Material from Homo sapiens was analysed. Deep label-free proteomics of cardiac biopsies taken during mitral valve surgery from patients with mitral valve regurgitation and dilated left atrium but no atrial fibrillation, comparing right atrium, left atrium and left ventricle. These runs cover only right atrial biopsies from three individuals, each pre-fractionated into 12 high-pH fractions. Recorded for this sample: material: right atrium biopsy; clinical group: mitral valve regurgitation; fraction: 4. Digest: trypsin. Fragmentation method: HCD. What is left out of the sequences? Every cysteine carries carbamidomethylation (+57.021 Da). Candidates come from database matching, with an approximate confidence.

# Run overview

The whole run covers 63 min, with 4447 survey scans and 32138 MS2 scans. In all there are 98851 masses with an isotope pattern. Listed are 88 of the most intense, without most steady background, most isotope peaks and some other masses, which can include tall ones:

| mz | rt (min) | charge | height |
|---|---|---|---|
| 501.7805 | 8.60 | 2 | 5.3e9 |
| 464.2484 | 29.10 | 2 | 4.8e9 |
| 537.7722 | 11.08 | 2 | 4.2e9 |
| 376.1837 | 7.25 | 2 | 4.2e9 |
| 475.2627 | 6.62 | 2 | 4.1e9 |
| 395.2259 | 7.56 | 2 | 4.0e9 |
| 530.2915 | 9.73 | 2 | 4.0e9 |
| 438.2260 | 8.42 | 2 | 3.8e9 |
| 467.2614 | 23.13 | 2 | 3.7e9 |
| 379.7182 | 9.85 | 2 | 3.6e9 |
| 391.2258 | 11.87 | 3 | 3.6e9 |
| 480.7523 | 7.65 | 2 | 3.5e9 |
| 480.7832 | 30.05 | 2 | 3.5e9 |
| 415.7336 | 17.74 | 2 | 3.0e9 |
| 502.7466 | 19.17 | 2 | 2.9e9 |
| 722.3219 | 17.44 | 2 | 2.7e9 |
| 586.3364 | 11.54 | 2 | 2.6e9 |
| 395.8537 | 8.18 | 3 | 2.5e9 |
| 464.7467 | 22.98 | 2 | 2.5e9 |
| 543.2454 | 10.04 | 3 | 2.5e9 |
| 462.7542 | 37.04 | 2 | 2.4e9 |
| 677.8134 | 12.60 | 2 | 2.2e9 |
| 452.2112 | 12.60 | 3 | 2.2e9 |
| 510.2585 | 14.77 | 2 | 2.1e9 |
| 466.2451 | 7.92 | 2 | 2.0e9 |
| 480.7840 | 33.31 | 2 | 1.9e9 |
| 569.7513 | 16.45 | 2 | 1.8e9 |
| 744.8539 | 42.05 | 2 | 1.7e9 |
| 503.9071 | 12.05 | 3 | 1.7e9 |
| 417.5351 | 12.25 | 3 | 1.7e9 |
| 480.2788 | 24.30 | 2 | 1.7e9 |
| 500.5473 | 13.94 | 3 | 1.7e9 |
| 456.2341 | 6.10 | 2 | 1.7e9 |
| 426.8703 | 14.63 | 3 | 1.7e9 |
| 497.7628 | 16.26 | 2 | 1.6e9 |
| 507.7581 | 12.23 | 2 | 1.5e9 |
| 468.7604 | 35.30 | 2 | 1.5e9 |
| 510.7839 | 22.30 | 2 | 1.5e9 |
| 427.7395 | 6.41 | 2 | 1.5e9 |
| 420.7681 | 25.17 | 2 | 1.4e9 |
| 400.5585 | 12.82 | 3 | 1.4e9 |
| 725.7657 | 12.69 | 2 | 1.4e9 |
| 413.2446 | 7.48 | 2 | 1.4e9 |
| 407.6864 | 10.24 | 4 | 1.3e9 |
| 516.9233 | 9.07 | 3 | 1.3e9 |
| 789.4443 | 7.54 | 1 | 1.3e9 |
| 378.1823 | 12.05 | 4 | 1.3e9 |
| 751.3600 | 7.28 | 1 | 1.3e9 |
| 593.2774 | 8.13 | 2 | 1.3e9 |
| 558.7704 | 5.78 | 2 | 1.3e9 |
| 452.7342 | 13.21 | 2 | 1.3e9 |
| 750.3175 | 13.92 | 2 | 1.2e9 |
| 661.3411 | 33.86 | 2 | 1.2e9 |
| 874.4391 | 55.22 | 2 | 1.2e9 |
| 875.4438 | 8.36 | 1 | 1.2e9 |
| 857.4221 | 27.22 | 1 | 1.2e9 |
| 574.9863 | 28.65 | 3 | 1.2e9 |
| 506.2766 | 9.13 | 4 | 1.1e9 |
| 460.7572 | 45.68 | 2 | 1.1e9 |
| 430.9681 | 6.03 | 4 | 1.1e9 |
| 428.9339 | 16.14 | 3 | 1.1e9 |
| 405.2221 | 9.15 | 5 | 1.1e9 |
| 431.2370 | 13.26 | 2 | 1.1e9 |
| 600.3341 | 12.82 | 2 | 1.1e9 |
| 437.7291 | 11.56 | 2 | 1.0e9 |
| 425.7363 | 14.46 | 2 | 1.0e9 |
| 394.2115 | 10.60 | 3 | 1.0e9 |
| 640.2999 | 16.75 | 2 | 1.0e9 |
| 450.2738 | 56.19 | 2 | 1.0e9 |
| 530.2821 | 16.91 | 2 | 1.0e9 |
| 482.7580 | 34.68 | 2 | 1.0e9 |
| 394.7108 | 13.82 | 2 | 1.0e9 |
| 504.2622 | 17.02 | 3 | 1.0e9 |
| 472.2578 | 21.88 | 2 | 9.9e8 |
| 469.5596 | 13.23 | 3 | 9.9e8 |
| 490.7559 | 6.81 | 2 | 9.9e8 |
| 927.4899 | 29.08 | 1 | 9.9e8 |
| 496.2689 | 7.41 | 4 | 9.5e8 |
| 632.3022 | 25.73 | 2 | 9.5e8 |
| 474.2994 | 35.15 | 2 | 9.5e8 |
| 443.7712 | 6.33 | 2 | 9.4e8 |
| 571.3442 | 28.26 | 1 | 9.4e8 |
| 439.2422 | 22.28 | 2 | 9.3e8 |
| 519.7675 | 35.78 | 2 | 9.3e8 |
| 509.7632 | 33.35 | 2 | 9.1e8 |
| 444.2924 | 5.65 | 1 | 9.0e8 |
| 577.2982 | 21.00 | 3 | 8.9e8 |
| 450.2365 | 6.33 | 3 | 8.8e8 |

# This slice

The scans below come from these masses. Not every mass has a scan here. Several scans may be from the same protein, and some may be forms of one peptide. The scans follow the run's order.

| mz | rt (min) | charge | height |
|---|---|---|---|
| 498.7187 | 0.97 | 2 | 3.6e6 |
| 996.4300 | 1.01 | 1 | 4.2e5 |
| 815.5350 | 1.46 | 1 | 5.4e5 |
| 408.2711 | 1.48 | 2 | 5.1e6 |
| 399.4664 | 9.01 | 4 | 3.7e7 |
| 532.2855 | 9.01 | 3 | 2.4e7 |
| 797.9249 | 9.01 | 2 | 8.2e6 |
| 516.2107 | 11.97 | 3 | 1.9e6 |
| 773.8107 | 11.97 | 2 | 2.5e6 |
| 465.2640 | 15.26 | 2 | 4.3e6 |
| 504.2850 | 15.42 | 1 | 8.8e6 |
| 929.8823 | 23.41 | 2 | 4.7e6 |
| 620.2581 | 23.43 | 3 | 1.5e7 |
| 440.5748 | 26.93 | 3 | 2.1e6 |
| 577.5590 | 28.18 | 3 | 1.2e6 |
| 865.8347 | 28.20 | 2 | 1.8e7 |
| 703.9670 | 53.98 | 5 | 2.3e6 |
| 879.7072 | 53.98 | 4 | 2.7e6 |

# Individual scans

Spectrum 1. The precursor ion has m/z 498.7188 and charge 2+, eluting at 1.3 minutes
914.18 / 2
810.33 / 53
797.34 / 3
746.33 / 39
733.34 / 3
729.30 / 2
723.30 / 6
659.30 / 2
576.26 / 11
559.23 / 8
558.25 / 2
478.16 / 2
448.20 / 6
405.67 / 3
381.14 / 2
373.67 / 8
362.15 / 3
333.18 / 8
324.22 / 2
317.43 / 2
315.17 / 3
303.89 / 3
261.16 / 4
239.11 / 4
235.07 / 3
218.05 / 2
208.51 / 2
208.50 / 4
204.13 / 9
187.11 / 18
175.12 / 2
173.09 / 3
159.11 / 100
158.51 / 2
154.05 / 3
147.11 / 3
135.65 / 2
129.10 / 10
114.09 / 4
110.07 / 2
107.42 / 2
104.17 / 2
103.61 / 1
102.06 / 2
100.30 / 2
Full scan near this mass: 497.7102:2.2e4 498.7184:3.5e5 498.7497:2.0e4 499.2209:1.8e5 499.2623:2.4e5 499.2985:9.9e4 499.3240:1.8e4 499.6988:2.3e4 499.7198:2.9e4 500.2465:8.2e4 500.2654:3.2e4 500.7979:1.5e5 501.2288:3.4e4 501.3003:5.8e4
Peak labels: {"y1": 147.11, "y2": 204.13, "y3": 333.18, "y4": 448.20, "y5": 576.26, "y6": 723.30, "y6(2+)": 362.15, "y7": 810.33, "y7(2+)": 405.67, "b2": 187.11, "y1-18": 129.10, "y3-18": 315.17, "y5-18": 558.25, "y5-17": 559.23, "y6-64": 659.30, "y7-64": 746.33, "y7-64(2+)": 373.67, "a2": 159.11, "int. SM[Oxidation]": 235.07, "int. SM[Oxidation]QD": 478.16, "imm. E": 102.06}
Candidate sequences:
- SVSM[Oxidation]QDEGK, very strong
Protein: Titin (TTN, Q8WZ42)

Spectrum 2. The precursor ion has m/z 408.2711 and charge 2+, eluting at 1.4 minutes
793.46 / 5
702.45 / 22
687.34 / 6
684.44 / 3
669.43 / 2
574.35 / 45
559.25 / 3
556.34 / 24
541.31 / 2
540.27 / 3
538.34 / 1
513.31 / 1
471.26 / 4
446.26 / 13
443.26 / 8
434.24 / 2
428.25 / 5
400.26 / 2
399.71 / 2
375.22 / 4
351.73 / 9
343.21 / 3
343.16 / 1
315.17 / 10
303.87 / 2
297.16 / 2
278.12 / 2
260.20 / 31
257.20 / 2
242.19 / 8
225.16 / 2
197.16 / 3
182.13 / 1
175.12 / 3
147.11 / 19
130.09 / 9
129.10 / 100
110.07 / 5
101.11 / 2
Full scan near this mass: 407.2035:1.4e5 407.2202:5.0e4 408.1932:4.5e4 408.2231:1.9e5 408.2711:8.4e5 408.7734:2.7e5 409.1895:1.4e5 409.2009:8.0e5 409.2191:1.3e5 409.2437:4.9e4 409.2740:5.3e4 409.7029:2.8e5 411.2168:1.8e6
Peak labels: {"y1": 147.11, "y2": 260.20, "y3": 375.22, "y4": 446.26, "y5": 574.35, "y6": 702.45, "y6(2+)": 351.73, "b2": 242.19, "b5": 556.34, "b6": 669.43, "y1-18": 129.10, "y1-17": 130.09, "y4-18": 428.25, "y6-18": 684.44, "y6-17(2+)": 343.21, "b2-17": 225.16, "b5-18": 538.34, "int. KK": 257.20, "int. KAD": 315.17, "int. KKAD": 443.26, "imm. K": 101.11}
Candidate sequences:
- IKKADLK, very strong
Protein: Titin (TTN, Q8WZ42)

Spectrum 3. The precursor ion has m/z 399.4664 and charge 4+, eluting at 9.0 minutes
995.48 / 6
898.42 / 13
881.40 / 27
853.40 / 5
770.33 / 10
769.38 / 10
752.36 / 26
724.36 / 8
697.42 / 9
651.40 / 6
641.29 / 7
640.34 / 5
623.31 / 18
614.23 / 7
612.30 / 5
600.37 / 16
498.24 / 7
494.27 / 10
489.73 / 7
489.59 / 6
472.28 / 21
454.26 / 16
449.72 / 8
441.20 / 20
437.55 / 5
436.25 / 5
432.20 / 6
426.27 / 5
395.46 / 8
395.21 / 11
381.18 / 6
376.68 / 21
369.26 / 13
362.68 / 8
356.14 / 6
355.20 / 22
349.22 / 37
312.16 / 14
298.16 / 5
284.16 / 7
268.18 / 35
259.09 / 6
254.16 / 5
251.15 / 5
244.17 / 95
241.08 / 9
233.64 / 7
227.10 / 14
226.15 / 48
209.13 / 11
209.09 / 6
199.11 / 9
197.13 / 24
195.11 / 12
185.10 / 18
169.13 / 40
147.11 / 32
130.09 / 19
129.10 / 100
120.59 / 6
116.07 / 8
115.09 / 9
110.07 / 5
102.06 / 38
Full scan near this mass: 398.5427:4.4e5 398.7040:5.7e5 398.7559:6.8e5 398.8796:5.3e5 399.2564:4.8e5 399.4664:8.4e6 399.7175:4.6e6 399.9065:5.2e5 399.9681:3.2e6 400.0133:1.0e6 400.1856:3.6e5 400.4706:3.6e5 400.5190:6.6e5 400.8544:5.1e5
Peak labels: {"y1": 147.11, "y2": 244.17, "y4": 472.28, "y5": 600.37, "y6": 697.42, "y6(2+)": 349.22, "y11(3+)": 437.55, "y12(3+)": 489.59, "b5": 640.34, "b6": 769.38, "b7": 898.42, "b7(2+)": 449.72, "b8": 995.48, "b8(2+)": 498.24, "y1-18": 129.10, "y1-17": 130.09, "y2-18": 226.15, "y3-18": 355.20, "y4-18": 454.26, "b2-17": 268.18, "b4-17": 494.27, "b5-17": 623.31, "b5-17(2+)": 312.16, "b6-17": 752.36, "b6-17(2+)": 376.68, "b7-17": 881.40, "b7-17(2+)": 441.20, "b8-17(2+)": 489.73, "precursor-17(4+)": 395.21, "int. PE-28": 199.11, "int. PE-18": 209.09, "int. PE": 227.10, "int. EE-18": 241.08, "int. RP": 254.16, "int. EE": 259.09, "int. PEE": 356.14, "int. PEEEE": 614.23, "imm. E": 102.06, "precursor-17(4+) isotope": 395.46}
Candidate sequences:
- KRPEEEEPKVEPK, very strong
Protein: Titin (TTN, Q8WZ42)

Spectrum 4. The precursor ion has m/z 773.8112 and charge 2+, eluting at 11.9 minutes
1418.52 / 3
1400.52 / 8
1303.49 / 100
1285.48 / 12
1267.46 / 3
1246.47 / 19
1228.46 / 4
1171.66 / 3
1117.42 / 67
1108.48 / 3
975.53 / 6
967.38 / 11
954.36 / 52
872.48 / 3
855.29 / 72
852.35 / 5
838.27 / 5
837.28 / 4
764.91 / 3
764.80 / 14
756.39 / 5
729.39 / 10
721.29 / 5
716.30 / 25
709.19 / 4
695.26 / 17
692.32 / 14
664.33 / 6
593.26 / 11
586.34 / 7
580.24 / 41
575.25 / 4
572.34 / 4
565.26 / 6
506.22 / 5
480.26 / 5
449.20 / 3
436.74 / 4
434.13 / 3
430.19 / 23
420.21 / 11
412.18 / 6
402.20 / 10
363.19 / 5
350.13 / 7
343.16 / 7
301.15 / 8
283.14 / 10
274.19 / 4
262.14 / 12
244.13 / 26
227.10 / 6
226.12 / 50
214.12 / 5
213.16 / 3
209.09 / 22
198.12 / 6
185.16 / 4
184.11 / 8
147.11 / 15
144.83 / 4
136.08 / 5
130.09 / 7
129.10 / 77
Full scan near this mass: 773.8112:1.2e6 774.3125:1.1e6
Peak labels: {"y1": 147.11, "y2": 262.14, "y3": 363.19, "y4": 420.21, "y5": 580.24, "y6": 695.26, "y7": 855.29, "y8": 954.36, "y9": 1117.42, "y10": 1246.47, "y11": 1303.49, "y12(2+)": 716.30, "b2": 244.13, "b3": 301.15, "b4": 430.19, "b5": 593.26, "b6": 692.32, "b7": 852.35, "b8": 967.38, "b11": 1285.48, "b12": 1400.52, "y1-18": 129.10, "y1-17": 130.09, "y4-18": 402.20, "y7-18": 837.28, "y7-17": 838.27, "y10-18": 1228.46, "b2-18": 226.12, "b2-17": 227.10, "b3-18": 283.14, "b4-18": 412.18, "b5-18": 575.25, "b11-18": 1267.46, "a5": 565.26, "a6": 664.33, "precursor-18(2+)": 764.80, "int. GEY": 350.13, "int. DCGT": 434.13, "int. GEYV": 449.20, "imm. Y": 136.08}
Candidate sequences:
- DKGEYVCDCGTDK, very strong
Protein: Titin (TTN, Q8WZ42)

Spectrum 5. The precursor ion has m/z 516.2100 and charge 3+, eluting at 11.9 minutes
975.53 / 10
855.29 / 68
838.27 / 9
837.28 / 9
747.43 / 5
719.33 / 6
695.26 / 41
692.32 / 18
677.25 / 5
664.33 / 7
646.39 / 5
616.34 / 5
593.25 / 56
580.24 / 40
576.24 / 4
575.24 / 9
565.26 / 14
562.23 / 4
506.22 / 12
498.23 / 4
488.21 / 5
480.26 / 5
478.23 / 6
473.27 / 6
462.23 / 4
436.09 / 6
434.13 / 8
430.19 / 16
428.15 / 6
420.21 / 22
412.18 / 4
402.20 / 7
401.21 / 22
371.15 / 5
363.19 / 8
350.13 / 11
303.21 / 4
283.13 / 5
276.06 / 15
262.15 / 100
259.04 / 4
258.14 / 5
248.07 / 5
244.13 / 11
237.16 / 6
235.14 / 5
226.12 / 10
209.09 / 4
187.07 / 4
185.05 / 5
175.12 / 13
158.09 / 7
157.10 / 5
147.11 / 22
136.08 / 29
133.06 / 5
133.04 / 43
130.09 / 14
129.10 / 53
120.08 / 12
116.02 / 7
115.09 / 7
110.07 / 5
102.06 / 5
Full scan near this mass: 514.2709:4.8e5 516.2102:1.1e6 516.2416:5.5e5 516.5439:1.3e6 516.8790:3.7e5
The same neutral mass as scan 4, at another charge and at about the same time. The peaks in common include that scan's b5, b6, y1, y3, y4, y5, y6 and y7.
Peak labels: {"y1": 147.11, "y3": 363.19, "y4": 420.21, "y5": 580.24, "y6": 695.26, "y7": 855.29, "y7(2+)": 428.15, "b2": 244.13, "b4": 430.19, "b5": 593.25, "b6": 692.32, "y1-18": 129.10, "y1-17": 130.09, "y4-18": 402.20, "y5-18": 562.23, "y6-18": 677.25, "y7-18": 837.28, "y7-17": 838.27, "b2-18": 226.12, "b4-18": 412.18, "b5-18": 575.24, "a5": 565.26, "a6": 664.33, "int. GE": 187.07, "int. CD-28": 248.07, "int. CD": 276.06, "int. GEY": 350.13, "int. DCGT": 434.13, "int. CDC": 436.09, "int. KGEY": 478.23, "imm. E": 102.06, "imm. C(cam)": 133.04, "imm. Y": 136.08}
Candidate sequences:
- DKGEYVCDCGTDK, very strong
Protein: Titin (TTN, Q8WZ42)

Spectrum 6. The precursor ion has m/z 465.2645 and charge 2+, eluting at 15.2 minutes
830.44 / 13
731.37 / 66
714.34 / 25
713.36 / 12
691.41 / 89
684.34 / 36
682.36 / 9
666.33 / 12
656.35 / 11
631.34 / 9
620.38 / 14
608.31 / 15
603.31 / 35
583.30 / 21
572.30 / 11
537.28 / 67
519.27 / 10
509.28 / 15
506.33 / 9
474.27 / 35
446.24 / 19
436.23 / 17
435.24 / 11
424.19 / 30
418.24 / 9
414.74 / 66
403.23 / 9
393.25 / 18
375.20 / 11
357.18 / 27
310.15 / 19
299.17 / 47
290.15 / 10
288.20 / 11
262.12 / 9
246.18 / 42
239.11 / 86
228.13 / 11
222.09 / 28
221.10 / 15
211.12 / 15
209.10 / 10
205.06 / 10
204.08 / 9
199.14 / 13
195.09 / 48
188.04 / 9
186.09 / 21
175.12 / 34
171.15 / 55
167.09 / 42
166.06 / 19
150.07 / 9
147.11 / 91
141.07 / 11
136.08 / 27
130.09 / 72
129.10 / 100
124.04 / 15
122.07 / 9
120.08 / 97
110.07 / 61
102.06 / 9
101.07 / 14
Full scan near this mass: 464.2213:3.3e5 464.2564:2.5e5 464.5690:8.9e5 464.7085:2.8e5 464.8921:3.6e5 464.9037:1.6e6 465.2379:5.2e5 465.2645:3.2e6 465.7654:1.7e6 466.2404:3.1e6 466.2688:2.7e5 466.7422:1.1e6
Peak labels: {"y1": 147.11, "y2": 246.18, "y3": 393.25, "y4": 506.33, "y5": 620.38, "y6": 691.41, "y7(2+)": 414.74, "b2": 239.11, "b3": 310.15, "b4": 424.19, "b5": 537.28, "b6": 684.34, "y1-18": 129.10, "y1-17": 130.09, "b2-18": 221.10, "b5-18": 519.27, "b6-18": 666.33, "a2": 211.12, "a5": 509.28, "a6": 656.35, "int. AN": 186.09, "int. HA": 209.10, "int. NL": 228.13, "int. ANL": 299.17, "int. NLF": 375.20, "int. HANL": 436.23, "int. ANLF": 446.24, "int. NLFV": 474.27, "imm. H": 110.07, "imm. F": 120.08}
Candidate sequences:
- THANLFVK, very strong
Protein: Titin (TTN, Q8WZ42)

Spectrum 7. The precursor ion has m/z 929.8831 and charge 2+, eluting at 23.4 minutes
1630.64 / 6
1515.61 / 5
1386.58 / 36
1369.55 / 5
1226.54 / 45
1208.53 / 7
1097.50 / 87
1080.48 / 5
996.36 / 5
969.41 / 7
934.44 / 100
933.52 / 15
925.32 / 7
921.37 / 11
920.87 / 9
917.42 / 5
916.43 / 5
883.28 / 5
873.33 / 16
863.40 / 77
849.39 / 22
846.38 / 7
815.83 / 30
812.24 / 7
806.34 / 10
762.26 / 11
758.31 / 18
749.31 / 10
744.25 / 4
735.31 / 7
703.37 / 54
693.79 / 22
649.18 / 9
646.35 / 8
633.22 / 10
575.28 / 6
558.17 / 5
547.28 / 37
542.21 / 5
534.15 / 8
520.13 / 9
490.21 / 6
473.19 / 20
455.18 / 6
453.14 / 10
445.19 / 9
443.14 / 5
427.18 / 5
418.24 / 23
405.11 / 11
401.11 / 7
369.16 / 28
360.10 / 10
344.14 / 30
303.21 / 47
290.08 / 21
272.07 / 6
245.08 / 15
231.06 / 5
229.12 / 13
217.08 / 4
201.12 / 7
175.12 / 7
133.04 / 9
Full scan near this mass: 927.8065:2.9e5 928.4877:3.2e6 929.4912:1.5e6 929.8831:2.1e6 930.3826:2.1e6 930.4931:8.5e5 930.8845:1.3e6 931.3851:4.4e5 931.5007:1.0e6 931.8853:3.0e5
Peak labels: {"y2": 303.21, "y3": 418.24, "y4": 547.28, "y5": 646.35, "y6": 703.37, "y7": 863.40, "y8": 934.44, "y9": 1097.50, "y10": 1226.54, "y11": 1386.58, "y11(2+)": 693.79, "y12": 1515.61, "y12(2+)": 758.31, "y13": 1630.64, "y13(2+)": 815.83, "y14(2+)": 873.33, "b2": 229.12, "b3": 344.14, "b4": 473.19, "b5": 633.22, "b6": 762.26, "b7": 925.32, "b8": 996.36, "y7-17": 846.38, "y8-18": 916.43, "y8-17": 917.42, "y9-17": 1080.48, "y10-18": 1208.53, "y11-17": 1369.55, "y12-18(2+)": 749.31, "b4-18": 455.18, "b6-18": 744.25, "a2": 201.12, "a4": 445.19, "precursor-18(2+)": 920.87, "precursor-17(2+)": 921.37, "int. DE-28": 217.08, "int. DD": 231.06, "int. DE": 245.08, "int. EC-18": 272.07, "int. EC": 290.08, "int. DDE": 360.10, "int. DEC": 405.11, "int. CEY": 453.14, "int. DDEC": 520.13, "int. DECE": 534.15, "imm. C(cam)": 133.04}
Candidate sequences:
- LDDECEYACGVEDRK, very strong
Protein: Titin (TTN, Q8WZ42)

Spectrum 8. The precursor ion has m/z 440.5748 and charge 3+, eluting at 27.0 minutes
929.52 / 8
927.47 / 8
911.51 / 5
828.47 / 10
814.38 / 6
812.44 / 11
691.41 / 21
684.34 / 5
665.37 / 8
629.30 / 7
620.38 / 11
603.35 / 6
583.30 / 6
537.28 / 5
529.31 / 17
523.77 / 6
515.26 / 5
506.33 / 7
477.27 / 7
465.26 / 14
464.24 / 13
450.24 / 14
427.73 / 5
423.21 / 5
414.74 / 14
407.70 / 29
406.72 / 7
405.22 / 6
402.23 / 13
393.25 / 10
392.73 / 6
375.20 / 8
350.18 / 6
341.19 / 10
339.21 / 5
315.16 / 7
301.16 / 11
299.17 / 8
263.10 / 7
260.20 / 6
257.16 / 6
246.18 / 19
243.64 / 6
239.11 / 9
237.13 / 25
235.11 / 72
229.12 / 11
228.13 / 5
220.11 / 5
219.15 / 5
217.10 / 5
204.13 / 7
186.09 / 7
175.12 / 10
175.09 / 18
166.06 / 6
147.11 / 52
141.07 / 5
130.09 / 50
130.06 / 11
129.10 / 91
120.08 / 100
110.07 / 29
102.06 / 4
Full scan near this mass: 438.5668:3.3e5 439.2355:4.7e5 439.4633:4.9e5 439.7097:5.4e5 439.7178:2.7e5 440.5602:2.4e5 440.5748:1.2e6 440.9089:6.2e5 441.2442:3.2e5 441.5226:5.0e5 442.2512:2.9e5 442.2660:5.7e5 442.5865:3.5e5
Relative to scan 6, the neutral mass is about 390.19 Da heavier. Shared peaks include scan 6's y1, y2, y3, y4, y5, y6 and y7(2+). Shifted by that mass: scan 6's b2 to 629.30 (b5 here), b4 to 814.38 (b7 here), b5 to 927.47 (b8 here).
Peak labels: {"y1": 147.11, "y2": 246.18, "y3": 393.25, "y4": 506.33, "y5": 620.38, "y6": 691.41, "y7": 828.47, "y7(2+)": 414.74, "y8": 929.52, "y8(2+)": 465.26, "y9(2+)": 529.31, "y10(3+)": 402.23, "b2": 263.10, "b5": 629.30, "b5(2+)": 315.16, "b7": 814.38, "b7(2+)": 407.70, "b8": 927.47, "b8(2+)": 464.24, "y1-18": 129.10, "y1-17": 130.09, "y5-17": 603.35, "y8-18": 911.51, "a2": 235.11, "int. AN": 186.09, "int. NL": 228.13, "int. TH": 239.11, "int. ANL": 299.17, "int. NLF": 375.20, "imm. H": 110.07, "imm. F": 120.08}
Candidate sequences:
- DFKTHANLFVK, very strong
Protein: Titin (TTN, Q8WZ42)

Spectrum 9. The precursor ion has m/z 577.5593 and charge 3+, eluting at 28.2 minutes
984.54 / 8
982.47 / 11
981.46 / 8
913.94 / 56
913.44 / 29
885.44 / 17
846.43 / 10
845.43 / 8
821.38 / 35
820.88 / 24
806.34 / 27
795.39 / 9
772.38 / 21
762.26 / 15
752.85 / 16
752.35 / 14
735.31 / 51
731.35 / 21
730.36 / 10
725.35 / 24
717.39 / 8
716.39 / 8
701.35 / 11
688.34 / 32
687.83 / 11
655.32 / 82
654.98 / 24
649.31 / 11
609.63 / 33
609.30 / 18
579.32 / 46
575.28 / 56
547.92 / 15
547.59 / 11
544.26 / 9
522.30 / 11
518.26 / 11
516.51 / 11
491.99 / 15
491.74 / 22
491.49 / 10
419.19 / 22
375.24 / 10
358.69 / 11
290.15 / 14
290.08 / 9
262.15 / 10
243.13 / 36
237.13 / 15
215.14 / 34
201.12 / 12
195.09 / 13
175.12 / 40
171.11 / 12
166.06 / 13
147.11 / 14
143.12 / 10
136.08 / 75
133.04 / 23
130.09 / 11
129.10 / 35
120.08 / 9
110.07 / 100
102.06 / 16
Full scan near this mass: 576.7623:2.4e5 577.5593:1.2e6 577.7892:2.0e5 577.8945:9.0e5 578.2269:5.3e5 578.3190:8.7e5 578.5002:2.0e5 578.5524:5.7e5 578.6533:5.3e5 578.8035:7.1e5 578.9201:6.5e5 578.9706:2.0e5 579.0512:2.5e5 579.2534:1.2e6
Relative to scan 7, this peptide measures about 128.10 Da lighter. Shared peaks include that scan's b6. Moved by the same mass: that scan's y2 to 175.12 (y1 here), y3 to 290.15 (y2 here), y4 to 419.19 (y3 here), y5 to 518.26 (y4 here), y6 to 575.28 (y5 here).
Peak labels: {"y1": 175.12, "y2": 290.15, "y3": 419.19, "y4": 518.26, "y5": 575.28, "y6": 735.31, "y7": 806.34, "b6": 762.26, "a2": 201.12, "imm. E": 102.06, "imm. C(cam)": 133.04, "imm. Y": 136.08}
Candidate sequences:
- LDDECEYACGVEDR, very strong
Protein: Titin (TTN, Q8WZ42)

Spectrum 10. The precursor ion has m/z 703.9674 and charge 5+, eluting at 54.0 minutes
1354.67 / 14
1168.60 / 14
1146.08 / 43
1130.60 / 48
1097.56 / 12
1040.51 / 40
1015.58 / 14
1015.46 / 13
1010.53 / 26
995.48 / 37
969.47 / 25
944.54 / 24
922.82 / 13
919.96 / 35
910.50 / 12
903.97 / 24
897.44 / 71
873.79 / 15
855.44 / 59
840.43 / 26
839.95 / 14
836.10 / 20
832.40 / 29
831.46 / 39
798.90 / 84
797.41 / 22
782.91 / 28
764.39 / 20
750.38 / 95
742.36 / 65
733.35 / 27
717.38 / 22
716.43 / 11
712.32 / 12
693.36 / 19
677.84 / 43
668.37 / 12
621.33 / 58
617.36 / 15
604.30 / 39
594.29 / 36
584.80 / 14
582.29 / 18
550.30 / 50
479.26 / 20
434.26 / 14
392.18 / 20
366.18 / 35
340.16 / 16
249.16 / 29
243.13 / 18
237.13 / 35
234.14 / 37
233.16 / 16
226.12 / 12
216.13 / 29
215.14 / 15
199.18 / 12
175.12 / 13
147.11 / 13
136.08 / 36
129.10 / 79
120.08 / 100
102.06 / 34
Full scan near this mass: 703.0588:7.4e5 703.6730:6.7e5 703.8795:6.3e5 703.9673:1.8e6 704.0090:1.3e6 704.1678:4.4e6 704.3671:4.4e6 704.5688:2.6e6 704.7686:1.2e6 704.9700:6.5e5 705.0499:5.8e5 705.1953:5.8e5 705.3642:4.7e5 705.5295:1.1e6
Peak labels: {"y1": 147.11, "y2": 234.14, "y4": 434.26, "y5": 594.29, "y6": 693.36, "y7": 840.43, "y8": 969.47, "y9": 1040.51, "y10": 1168.60, "y10(2+)": 584.80, "y12": 1354.67, "y12(2+)": 677.84, "y13(2+)": 742.36, "y14(2+)": 798.90, "y15(2+)": 855.44, "y16(2+)": 919.96, "y20(2+)": 1146.08, "y20(3+)": 764.39, "y22(3+)": 836.10, "y23(3+)": 873.79, "y24(3+)": 922.82, "b2": 237.13, "b3": 366.18, "b4": 479.26, "b5": 550.30, "b6": 621.33, "b7": 750.38, "b8": 897.44, "b9": 1010.53, "b10": 1097.56, "b14(2+)": 782.91, "b16(2+)": 903.97, "y1-18": 129.10, "y2-18": 216.13, "y13-18(2+)": 733.35, "int. EL-28": 215.14, "int. PQ": 226.12, "int. EL": 243.13, "int. PQN": 340.16, "int. PQNLE": 582.29, "imm. E": 102.06, "imm. F": 120.08}
Candidate sequences:
- VHELAAEFISKPQNLEILEGEKAEFVCSISK, very strong
Protein: Titin (TTN, Q8WZ42)
Probably co-isolated: GTGGVDTAAVADVYDISNIDR [z=3] - y1 175.12, y5 604.30, y6 717.38, y8 995.48, b12 1015.46

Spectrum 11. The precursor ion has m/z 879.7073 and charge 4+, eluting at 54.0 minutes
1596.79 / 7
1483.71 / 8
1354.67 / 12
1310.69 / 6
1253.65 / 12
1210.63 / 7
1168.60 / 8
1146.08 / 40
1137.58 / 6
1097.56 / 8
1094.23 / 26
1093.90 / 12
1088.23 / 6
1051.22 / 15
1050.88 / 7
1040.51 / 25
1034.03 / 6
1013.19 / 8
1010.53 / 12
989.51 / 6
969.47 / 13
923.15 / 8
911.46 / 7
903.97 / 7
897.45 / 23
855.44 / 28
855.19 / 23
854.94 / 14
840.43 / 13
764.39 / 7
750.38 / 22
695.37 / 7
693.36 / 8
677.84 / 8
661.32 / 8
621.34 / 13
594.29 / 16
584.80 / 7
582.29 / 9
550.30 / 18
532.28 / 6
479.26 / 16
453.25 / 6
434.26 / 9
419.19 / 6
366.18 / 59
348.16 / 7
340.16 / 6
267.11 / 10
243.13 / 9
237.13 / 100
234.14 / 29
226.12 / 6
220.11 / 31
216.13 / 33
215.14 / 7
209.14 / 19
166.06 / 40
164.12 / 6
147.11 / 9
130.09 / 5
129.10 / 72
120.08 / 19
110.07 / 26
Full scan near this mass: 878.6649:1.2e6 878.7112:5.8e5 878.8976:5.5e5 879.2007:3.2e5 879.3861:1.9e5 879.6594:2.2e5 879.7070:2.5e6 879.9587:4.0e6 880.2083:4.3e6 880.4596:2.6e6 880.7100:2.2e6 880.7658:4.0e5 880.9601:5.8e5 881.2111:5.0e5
Same neutral mass as scan 10, in a different charge state and at about the same time. Shared peaks include scan 10's y9, y10, y10(2+), y12, y12(2+), y15(2+), y20(2+) and y20(3+).
Peak labels: {"y1": 147.11, "y2": 234.14, "y4": 434.26, "y5": 594.29, "y6": 693.36, "y7": 840.43, "y8": 969.47, "y9": 1040.51, "y10": 1168.60, "y10(2+)": 584.80, "y12": 1354.67, "y12(2+)": 677.84, "y13": 1483.71, "y14": 1596.79, "y15(2+)": 855.44, "y20(2+)": 1146.08, "y20(3+)": 764.39, "y22(2+)": 1253.65, "y26(3+)": 989.51, "y27(3+)": 1013.19, "y28(3+)": 1050.88, "y29(3+)": 1093.90, "y30(4+)": 854.94, "b2": 237.13, "b3": 366.18, "b4": 479.26, "b5": 550.30, "b6": 621.34, "b7": 750.38, "b8": 897.45, "b9": 1010.53, "b10": 1097.56, "b16(2+)": 903.97, "y1-18": 129.10, "y1-17": 130.09, "y2-18": 216.13, "y20-17(2+)": 1137.58, "a2": 209.14, "int. EL-28": 215.14, "int. PQ": 226.12, "int. EL": 243.13, "int. HE": 267.11, "int. PQN": 340.16, "int. AEF": 348.16, "int. AAEF": 419.19, "int. PQNL": 453.25, "int. PQNLE": 582.29, "int. PQNLEI": 695.37, "imm. H": 110.07, "imm. F": 120.08, "y30(4+) isotope": 855.19, "y28(3+) isotope": 1051.22, "y29(3+) isotope": 1094.23}
Candidate sequences:
- VHELAAEFISKPQNLEILEGEKAEFVCSISK, very strong
Protein: Titin (TTN, Q8WZ42)

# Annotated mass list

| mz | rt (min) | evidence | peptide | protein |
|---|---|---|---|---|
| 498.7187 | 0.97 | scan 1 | SVSM[Oxidation]QDEGK | TTN |
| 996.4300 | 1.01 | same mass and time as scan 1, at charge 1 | SVSM[Oxidation]QDEGK | TTN |
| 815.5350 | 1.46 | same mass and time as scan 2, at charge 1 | IKKADLK | TTN |
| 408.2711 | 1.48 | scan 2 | IKKADLK | TTN |
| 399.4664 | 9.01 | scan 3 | KRPEEEEPKVEPK | TTN |
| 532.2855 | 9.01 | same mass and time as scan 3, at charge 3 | KRPEEEEPKVEPK | TTN |
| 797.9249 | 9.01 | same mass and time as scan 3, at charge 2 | KRPEEEEPKVEPK | TTN |
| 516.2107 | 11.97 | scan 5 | DKGEYVCDCGTDK | TTN |
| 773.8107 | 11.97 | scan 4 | DKGEYVCDCGTDK | TTN |
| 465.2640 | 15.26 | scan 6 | THANLFVK | TTN |
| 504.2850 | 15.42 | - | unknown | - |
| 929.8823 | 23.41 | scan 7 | LDDECEYACGVEDRK | TTN |
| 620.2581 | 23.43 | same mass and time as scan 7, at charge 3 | LDDECEYACGVEDRK | TTN |
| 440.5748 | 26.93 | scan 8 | DFKTHANLFVK | TTN |
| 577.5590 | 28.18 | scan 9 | LDDECEYACGVEDR | TTN |
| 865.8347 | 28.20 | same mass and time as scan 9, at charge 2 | LDDECEYACGVEDR | TTN |
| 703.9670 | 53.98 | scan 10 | VHELAAEFISKPQNLEILEGEKAEFVCSISK | TTN |
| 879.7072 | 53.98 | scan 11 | VHELAAEFISKPQNLEILEGEKAEFVCSISK | TTN |

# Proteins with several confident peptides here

- Scans 1, 2, 3, 4, 5, 6, 7, 8, 9, 10 and 11: 9 peptides of Titin (TTN, Q8WZ42). These scans cover residues 11882-11894, 12647-12666, 12900-12908, 13198-13208, 13474-13504 and 13813-13827 of its 34350 residues.